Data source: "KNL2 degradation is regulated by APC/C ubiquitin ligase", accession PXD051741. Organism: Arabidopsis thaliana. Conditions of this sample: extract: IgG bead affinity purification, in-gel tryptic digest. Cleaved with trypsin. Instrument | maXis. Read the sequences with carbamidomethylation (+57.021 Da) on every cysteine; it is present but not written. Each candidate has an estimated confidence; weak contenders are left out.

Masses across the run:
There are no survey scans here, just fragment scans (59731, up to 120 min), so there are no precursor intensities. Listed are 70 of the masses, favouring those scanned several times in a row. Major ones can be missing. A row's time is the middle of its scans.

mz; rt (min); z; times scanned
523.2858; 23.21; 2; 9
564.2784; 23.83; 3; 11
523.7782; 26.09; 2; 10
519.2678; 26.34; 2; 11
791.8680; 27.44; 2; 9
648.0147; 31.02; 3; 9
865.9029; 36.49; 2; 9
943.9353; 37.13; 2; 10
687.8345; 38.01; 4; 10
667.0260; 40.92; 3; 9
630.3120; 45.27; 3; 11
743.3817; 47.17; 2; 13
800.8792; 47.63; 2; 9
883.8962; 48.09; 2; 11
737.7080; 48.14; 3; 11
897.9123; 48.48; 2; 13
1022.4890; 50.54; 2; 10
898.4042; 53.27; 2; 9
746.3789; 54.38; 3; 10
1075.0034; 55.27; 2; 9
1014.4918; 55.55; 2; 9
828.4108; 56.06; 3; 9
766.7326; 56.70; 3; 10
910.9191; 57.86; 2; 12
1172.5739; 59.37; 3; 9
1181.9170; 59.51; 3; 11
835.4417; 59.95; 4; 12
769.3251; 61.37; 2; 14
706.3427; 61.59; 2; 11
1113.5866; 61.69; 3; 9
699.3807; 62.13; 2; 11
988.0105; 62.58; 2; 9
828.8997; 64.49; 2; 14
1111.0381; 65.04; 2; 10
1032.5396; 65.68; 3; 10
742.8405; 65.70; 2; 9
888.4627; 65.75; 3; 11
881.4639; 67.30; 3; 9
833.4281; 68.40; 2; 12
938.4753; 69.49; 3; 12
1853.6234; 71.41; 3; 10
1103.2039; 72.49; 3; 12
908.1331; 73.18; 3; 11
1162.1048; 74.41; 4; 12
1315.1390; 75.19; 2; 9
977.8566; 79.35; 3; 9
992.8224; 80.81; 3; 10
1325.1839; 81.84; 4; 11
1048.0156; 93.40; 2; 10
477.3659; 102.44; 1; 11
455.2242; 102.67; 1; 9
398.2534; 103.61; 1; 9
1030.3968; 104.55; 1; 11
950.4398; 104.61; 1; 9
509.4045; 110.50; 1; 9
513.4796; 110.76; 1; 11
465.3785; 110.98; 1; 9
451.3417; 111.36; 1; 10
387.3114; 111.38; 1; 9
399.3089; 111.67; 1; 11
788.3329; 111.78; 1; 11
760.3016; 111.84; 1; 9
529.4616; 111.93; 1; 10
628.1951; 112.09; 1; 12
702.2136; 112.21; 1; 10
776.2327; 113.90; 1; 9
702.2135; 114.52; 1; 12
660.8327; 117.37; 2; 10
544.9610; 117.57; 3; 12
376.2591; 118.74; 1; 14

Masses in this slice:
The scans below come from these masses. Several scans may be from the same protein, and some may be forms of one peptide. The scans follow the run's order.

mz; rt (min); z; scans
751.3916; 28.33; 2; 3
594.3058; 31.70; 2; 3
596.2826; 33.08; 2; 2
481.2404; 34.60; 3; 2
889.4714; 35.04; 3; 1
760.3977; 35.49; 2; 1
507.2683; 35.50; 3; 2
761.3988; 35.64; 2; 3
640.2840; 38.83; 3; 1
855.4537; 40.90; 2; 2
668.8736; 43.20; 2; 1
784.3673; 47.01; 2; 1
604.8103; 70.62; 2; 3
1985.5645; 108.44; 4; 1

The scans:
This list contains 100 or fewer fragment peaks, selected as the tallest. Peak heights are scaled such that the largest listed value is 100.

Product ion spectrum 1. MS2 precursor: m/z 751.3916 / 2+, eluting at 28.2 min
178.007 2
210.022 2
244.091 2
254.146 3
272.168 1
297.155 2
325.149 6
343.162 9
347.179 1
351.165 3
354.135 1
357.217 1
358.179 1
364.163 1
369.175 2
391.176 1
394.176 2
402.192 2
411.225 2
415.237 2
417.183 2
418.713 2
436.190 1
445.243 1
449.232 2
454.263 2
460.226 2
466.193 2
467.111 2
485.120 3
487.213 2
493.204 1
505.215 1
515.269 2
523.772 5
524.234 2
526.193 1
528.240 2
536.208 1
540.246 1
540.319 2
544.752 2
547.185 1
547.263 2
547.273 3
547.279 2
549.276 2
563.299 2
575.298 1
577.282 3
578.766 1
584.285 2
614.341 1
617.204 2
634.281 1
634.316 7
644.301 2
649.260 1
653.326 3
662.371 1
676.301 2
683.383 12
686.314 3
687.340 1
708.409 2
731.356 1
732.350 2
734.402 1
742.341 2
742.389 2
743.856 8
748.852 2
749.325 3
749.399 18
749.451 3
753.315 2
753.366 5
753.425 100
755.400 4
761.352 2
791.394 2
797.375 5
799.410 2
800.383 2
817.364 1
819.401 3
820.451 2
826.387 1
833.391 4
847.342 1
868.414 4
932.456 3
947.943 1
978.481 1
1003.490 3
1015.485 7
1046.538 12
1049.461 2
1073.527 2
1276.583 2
Best match: ENVLPEHPPSVQR, 0.90
Source protein: Probable acyl-CoA dehydrogenase IBR3 (IBR3, Q8RWZ3)
Annotated peaks:
- 244.091: b2
- 325.149: b3-H2O
- 343.162: b3
- 523.772: y9^2
- 683.383: y6
- 742.389: precursor-H2O^2
- 819.401: b7
- 932.456: y8-NH3
- 1046.538: y9

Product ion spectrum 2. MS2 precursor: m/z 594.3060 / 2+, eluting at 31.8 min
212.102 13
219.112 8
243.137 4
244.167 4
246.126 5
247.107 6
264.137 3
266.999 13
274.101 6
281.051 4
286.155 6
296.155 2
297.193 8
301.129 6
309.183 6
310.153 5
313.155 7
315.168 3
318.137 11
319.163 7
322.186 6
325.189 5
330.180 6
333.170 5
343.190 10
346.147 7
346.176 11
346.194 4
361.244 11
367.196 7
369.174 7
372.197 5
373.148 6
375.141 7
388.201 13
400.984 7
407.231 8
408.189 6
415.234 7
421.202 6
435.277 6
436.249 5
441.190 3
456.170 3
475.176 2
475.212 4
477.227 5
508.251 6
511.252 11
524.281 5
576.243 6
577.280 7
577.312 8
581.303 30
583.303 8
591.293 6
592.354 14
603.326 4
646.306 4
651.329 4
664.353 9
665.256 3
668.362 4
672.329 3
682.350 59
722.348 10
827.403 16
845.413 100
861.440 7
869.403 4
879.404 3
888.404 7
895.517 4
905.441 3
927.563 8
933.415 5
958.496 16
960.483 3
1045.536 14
Best match: AASIYTGVYSR, 0.99
Source protein: Probable acyl-CoA dehydrogenase IBR3 (IBR3, Q8RWZ3)
Annotated peaks:
- 212.102: b3-H2O
- 325.189: b4-H2O
- 408.189: y3-NH3
- 524.281: y4
- 581.303: y5
- 682.350: y6
- 827.403: y7-H2O
- 845.413: y7
- 958.496: y8
- 1045.536: y9

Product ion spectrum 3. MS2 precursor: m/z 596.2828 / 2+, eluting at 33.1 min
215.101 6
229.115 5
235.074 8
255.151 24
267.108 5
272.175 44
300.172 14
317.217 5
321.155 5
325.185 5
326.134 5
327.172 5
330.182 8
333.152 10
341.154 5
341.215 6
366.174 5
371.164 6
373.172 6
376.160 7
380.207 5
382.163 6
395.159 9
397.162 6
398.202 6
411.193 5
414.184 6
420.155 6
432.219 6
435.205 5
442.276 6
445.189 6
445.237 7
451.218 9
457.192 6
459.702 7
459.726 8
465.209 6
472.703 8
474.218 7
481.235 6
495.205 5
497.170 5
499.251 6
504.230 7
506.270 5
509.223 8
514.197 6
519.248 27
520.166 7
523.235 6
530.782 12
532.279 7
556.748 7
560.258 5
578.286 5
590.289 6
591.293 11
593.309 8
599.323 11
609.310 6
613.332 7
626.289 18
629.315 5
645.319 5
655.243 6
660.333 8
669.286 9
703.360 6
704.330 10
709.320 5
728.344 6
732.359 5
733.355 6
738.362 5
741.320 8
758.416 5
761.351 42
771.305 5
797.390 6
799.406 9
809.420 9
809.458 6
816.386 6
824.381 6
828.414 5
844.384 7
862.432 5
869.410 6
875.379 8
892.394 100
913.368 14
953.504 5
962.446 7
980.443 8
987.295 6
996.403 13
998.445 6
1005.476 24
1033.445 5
Best match: WLMGNASAGER, 0.99
Source protein: Probable acyl-CoA dehydrogenase IBR3 (IBR3, Q8RWZ3)
Annotated peaks:
- 272.175: a2
- 300.172: b2
- 432.219: y4
- 519.248: y5
- 590.289: y6
- 704.330: y7
- 761.351: y8
- 892.394: y9
- 1005.476: y10

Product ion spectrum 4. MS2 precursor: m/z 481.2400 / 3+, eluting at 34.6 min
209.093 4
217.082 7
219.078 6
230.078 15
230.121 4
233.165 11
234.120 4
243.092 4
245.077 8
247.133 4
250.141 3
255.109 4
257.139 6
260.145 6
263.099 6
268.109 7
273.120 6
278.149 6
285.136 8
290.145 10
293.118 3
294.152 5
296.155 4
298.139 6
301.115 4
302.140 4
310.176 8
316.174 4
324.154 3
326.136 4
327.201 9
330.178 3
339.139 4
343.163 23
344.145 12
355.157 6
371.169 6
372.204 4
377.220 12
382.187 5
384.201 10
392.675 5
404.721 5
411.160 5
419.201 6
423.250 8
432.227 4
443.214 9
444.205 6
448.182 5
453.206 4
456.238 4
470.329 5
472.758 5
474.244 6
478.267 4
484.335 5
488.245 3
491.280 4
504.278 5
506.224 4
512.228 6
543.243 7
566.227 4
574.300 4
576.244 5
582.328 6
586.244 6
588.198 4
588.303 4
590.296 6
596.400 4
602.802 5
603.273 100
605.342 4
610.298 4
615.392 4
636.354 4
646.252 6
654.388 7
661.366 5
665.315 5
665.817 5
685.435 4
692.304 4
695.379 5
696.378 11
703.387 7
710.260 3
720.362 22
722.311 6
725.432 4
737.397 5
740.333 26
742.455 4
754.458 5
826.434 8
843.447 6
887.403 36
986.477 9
Best match: IDNLVFHPSEDR, 0.99
Source protein: Probable acyl-CoA dehydrogenase IBR3 (IBR3, Q8RWZ3)
Annotated peaks:
- 273.120: y2-NH3
- 290.145: y2
- 302.140: y5^2
- 326.136: b3-NH3
- 327.201: internal-NLV
- 343.163: b3
- 382.187: internal-FHP
- 384.201: internal-VFH
- 444.205: y7^2
- 506.224: y4
- 586.244: y5-NH3
- 603.273: y5
- 740.333: y6
- 887.403: y7
- 986.477: y8

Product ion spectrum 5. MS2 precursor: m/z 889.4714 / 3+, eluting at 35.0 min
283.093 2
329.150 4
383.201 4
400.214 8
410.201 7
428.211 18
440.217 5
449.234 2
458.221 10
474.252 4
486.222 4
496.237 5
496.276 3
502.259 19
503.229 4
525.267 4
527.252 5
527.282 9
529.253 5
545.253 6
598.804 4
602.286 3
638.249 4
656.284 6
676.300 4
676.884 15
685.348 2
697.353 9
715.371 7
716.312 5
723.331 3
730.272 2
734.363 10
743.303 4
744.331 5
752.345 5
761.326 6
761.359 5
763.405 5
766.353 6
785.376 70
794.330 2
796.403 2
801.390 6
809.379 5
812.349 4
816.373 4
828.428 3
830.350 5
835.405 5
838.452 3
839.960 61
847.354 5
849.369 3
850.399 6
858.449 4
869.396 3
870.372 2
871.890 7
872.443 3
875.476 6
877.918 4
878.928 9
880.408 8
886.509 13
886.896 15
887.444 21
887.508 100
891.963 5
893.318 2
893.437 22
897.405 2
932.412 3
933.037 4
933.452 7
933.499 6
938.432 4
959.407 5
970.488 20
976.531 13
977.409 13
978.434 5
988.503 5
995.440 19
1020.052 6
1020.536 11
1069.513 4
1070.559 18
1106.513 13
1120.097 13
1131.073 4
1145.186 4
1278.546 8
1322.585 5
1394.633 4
Best match: AAADVVTSSSVPQTPPAVVKPSQSQSK, 0.90
Source protein: hypothetical protein (AT9943_LOCUS1605, A0A7G2DRL6)
Annotated peaks:
- 329.150: b4
- 410.201: b5-H2O
- 428.211: b5
- 449.234: y4
- 527.282: b6
- 676.884: y13^2
- 697.353: b8-H2O
- 715.371: b8
- 839.960: y16^2
- 872.443: y8-NH3
- 970.488: b11-H2O
- 976.531: y19^2
- 988.503: b11
- 1020.052: y20^2
- 1070.559: y21^2
- 1120.097: y22^2
Probable co-eluting peptide: EGSLASESSFPGEPSGNK (2+, m/z 890.40): y8 785.376, b10 995.440, y11 1106.513, b13 1278.546, y13 1322.585

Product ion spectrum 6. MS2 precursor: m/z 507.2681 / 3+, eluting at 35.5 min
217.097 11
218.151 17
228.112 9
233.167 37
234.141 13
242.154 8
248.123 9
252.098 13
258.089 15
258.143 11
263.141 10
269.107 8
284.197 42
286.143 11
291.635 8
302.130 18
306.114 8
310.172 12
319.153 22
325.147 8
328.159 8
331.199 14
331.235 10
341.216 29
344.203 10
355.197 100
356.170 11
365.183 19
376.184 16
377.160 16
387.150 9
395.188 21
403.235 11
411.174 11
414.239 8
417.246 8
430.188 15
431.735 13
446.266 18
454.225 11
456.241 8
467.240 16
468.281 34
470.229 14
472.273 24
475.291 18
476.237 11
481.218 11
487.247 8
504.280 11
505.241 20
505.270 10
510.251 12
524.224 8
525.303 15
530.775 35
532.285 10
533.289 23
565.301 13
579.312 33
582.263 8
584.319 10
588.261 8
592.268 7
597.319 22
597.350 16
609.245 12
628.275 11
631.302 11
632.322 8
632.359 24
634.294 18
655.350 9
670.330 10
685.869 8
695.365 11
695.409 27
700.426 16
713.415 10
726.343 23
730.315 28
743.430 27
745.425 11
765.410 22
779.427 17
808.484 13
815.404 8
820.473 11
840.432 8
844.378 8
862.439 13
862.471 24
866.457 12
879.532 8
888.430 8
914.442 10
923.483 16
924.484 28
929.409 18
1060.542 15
Best match: FIAQHGSFVSDLAK, 0.99
Source protein: Probable acyl-CoA dehydrogenase IBR3 (IBR3, Q8RWZ3)
Annotated peaks:
- 218.151: y2
- 233.167: a2
- 258.143: y5-H2O^2
- 319.153: b6-NH3^2
- 331.235: y3
- 446.266: y4
- 530.775: y10^2
- 533.289: y5
- 579.312: b5-H2O
- 597.319: b5
- 632.359: y6
- 779.427: y7
- 866.457: y8
- 888.430: b8
- 923.483: y9
- 1060.542: y10

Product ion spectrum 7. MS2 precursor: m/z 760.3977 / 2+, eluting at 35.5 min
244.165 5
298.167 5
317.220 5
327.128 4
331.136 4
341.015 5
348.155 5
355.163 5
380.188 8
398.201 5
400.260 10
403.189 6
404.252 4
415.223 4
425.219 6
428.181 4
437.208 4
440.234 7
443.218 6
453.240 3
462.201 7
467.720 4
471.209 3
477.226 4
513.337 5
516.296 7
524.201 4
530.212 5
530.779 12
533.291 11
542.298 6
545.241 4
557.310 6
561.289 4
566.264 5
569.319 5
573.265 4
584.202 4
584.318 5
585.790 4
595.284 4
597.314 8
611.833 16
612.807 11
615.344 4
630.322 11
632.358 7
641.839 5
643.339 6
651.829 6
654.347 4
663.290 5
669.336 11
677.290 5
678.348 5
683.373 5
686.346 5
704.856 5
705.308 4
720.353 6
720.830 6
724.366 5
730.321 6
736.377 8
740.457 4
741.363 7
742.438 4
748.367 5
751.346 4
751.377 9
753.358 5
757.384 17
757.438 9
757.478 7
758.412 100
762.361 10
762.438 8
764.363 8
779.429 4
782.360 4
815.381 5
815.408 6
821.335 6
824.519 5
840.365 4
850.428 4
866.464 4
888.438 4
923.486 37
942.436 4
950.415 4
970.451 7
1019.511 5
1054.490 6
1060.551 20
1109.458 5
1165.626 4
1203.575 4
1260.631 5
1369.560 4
Same neutral mass as scan 6, in a different charge state and at about the same time. Recurring here: scan 6's b8, y5, y6, y7, y8, y9, y10 and y10^2.
Best match: FIAQHGSFVSDLAK, 0.99
Source protein: Probable acyl-CoA dehydrogenase IBR3 (IBR3, Q8RWZ3)
Annotated peaks:
- 425.219: y8-NH3^2
- 453.240: y9-H2O^2
- 530.779: y10^2
- 533.291: y5
- 569.319: a5
- 585.790: y11-H2O^2
- 595.284: b11^2
- 597.314: b5
- 615.344: y6-NH3
- 630.322: y12^2
- 632.358: y6
- 651.829: b12^2
- 654.347: b6
- 678.348: b13-H2O^2
- 741.363: b7
- 779.429: y7
- 866.464: y8
- 888.438: b8
- 923.486: y9
- 1060.551: y10

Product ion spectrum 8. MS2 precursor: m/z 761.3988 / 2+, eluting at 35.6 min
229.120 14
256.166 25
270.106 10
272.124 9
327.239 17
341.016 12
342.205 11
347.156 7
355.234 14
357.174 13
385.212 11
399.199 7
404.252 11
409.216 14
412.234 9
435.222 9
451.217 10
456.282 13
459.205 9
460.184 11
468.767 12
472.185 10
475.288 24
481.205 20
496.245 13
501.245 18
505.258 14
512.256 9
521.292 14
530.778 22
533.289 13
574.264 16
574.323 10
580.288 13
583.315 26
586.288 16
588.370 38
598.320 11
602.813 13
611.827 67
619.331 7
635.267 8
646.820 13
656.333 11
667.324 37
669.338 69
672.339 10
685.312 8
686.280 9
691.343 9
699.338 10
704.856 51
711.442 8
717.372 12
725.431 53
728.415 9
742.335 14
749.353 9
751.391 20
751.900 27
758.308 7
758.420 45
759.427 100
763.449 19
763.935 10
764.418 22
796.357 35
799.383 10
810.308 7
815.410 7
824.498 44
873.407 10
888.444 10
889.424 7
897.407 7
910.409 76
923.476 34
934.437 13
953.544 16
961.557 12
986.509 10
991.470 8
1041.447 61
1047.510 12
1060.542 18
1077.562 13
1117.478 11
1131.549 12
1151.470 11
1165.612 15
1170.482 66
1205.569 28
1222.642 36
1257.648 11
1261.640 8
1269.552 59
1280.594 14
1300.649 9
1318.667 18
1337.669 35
Best match: IADGPDEVHLGTIGK, 0.99
Source protein: Probable acyl-CoA dehydrogenase IBR3 (IBR3, Q8RWZ3)
Annotated peaks:
- 270.106: internal-DGP
- 357.174: b4
- 468.767: y9-NH3^2
- 475.288: y5
- 481.205: internal-DEVH
- 583.315: y11^2
- 588.370: y6
- 602.813: y12-H2O^2
- 611.827: y12^2
- 669.338: y13^2
- 691.343: internal-PDEVHL
- 704.856: y14^2
- 725.431: y7
- 824.498: y8
- 934.437: b9
- 953.544: y9
- 1047.510: b10
- 1165.612: y11
- 1205.569: b12
- 1222.642: y12
- 1300.649: b13-H2O
- 1318.667: b13
- 1337.669: y13

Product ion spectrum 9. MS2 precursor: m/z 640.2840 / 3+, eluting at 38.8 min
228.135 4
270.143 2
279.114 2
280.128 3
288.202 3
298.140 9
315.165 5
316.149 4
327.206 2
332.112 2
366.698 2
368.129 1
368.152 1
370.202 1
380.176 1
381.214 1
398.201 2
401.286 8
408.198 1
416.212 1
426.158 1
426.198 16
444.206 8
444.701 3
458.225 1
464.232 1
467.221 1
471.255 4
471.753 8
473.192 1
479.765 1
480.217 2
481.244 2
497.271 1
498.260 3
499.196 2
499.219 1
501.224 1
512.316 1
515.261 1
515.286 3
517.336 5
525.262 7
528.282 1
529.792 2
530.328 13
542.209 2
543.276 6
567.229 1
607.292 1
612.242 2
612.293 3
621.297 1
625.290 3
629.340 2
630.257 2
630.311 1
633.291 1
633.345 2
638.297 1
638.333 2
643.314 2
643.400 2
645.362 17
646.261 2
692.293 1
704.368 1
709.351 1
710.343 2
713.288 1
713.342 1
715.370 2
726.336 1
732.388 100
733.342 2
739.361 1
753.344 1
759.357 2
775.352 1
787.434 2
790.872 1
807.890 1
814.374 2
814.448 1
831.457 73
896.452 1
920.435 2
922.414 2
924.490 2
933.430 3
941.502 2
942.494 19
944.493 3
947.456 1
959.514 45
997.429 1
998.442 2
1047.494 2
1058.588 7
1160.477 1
Best match: FMETHIYPM(+15.99)ENEFSK, 0.90
Source protein: Probable acyl-CoA dehydrogenase IBR3 (IBR3, Q8RWZ3)
Annotated peaks:
- 279.114: b2
- 380.176: b6^2
- 381.214: y3
- 467.221: y8-CH4SO^2
- 499.219: y8^2
- 501.224: b8-H2O^2
- 646.261: b5
- 753.344: y6
- 759.357: b6
- 922.414: b7
- 933.430: y8-CH4SO
- 997.429: y8
- 1160.477: y9

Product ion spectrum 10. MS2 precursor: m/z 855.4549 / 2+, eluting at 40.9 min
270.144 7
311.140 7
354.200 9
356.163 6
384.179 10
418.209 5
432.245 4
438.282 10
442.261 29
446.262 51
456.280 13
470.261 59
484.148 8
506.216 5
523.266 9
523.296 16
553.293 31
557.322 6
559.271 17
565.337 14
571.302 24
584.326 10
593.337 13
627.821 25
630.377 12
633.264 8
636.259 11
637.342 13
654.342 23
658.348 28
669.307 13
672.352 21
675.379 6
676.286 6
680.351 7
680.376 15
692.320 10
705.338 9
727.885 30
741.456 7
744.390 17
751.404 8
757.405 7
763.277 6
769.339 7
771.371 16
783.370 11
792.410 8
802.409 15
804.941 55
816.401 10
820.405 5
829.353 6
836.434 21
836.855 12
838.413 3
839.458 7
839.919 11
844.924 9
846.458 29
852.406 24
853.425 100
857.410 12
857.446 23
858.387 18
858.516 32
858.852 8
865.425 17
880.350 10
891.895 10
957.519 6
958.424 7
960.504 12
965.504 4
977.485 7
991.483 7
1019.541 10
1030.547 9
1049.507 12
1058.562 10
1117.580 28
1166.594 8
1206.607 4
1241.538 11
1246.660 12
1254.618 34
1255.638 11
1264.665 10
Best match: ALASLHSADVDAIGLEK, 0.99
Source protein: Probable acyl-CoA dehydrogenase IBR3 (IBR3, Q8RWZ3)
Annotated peaks:
- 446.262: y4
- 456.280: b5
- 593.337: b6
- 627.821: y12^2
- 630.377: y6
- 680.376: b7
- 727.885: y14^2
- 751.404: b8
- 846.458: precursor-H2O^2
- 965.504: b10
- 1030.547: y10
- 1117.580: y11
- 1246.660: b13-H2O
- 1254.618: y12
- 1264.665: b13

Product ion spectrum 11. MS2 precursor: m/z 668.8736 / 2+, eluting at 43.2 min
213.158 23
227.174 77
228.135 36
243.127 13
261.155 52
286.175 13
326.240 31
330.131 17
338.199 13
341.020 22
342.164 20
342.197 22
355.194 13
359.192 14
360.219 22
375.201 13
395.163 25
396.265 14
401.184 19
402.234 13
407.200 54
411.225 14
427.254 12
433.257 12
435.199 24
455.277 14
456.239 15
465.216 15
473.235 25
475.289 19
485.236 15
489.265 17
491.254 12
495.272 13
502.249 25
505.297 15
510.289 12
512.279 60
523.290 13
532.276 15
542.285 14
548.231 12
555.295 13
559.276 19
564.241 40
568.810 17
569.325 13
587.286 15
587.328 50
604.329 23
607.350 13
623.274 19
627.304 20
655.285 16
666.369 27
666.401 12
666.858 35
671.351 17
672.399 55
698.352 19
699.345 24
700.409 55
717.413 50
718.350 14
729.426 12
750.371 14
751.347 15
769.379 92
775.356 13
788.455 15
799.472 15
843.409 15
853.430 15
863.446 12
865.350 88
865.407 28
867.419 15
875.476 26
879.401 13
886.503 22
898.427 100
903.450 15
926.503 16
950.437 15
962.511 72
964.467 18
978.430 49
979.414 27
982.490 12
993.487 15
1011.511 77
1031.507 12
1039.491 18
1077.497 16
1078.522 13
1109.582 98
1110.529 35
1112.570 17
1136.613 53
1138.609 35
Best match: LLVLEAADHLDK, 0.80
Source protein: Probable acyl-CoA dehydrogenase IBR3 (IBR3, Q8RWZ3), if the peptide is right
Annotated peaks:
- 227.174: b2
- 326.240: b3
- 512.279: y4
- 627.304: y5
- 698.352: y6
- 769.379: y7
- 898.427: y8
- 962.511: b9
- 993.487: y9-H2O
- 1011.511: y9

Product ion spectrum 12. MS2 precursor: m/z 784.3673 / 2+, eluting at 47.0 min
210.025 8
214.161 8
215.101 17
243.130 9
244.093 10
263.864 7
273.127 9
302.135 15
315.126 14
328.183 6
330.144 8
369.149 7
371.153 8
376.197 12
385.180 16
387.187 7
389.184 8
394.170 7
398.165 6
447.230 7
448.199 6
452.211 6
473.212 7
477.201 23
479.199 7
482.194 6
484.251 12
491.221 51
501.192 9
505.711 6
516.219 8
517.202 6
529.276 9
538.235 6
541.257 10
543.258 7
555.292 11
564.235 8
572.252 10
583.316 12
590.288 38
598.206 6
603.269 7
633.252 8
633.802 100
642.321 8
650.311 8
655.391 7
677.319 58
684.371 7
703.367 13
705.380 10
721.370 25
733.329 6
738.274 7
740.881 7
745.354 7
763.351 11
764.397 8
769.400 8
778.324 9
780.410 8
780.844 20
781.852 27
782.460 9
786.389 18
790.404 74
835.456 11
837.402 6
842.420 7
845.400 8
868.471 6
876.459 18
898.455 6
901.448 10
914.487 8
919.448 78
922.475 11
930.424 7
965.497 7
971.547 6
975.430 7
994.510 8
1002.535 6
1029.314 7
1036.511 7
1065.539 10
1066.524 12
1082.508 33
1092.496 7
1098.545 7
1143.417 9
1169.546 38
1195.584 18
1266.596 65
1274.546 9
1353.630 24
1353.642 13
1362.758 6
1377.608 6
Best match: DVSPSYESLVDGSGR, 0.99
Source protein: Probable acyl-CoA dehydrogenase IBR3 (IBR3, Q8RWZ3)
Annotated peaks:
- 215.101: b2
- 302.135: b3
- 376.197: y4
- 473.212: y5-H2O
- 477.201: internal-PSYE
- 491.221: y5
- 590.288: y6
- 633.802: y12^2
- 677.319: y13^2
- 703.367: y7
- 778.324: b7
- 790.404: y8
- 901.448: y9-H2O
- 919.448: y9
- 1082.508: y10
- 1169.546: y11
- 1266.596: y12
- 1353.630: y13

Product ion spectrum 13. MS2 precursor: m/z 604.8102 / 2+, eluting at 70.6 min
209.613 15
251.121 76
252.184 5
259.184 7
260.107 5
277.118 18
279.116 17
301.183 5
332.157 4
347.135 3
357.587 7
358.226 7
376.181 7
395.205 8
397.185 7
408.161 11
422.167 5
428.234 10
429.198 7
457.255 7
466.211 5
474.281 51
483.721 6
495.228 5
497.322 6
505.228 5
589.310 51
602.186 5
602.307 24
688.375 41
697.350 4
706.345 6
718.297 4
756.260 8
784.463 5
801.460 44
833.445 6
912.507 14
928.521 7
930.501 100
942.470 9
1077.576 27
Best match: MFELVDWLR, 0.99
Source protein: Probable acyl-CoA dehydrogenase IBR3 (IBR3, Q8RWZ3)
Annotated peaks:
- 251.121: a2
- 277.118: internal-FE
- 279.116: b2
- 408.161: b3
- 457.255: y3-NH3
- 474.281: y3
- 589.310: y4
- 602.307: b5-H2O
- 688.375: y5
- 801.460: y6
- 930.501: y7
- 1077.576: y8

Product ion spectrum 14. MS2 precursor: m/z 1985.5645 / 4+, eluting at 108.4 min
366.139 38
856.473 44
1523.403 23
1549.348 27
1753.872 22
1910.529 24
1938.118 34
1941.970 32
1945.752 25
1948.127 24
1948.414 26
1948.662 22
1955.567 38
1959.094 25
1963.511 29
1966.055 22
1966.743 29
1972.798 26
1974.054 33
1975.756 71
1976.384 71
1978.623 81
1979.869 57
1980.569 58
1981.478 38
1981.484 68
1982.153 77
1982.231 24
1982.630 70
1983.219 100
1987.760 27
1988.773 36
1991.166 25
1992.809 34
Best match: unidentified

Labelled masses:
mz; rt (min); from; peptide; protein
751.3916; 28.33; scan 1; ENVLPEHPPSVQR; IBR3
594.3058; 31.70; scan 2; AASIYTGVYSR; IBR3
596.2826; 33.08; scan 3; WLMGNASAGER; IBR3
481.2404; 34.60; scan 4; IDNLVFHPSEDR; IBR3
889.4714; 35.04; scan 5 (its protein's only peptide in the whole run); AAADVVTSSSVPQTPPAVVKPSQSQSK; hypothetical protein (A0A7G2DRL6) (rests on one peptide)
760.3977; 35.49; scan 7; FIAQHGSFVSDLAK; IBR3
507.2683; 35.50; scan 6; FIAQHGSFVSDLAK; IBR3
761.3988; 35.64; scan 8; IADGPDEVHLGTIGK; IBR3
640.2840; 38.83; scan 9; FMETHIYPM(+15.99)ENEFSK; IBR3
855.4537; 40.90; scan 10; ALASLHSADVDAIGLEK; IBR3
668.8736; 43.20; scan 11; LLVLEAADHLDK (uncertain); IBR3, if the peptide is right
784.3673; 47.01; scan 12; DVSPSYESLVDGSGR; IBR3
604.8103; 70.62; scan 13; MFELVDWLR; IBR3
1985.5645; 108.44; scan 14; not assigned; -

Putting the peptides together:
- Scans 1, 2, 3, 4, 6, 7, 8, 9, 10, 12 and 13: 10 peptides of Probable acyl-CoA dehydrogenase IBR3 (IBR3, Q8RWZ3). These scans cover residues 154-170, 204-212, 234-245, 329-350, 372-399, 416-430, 712-725 and 801-815 of its 824 residues. Scan 11 may belong here too.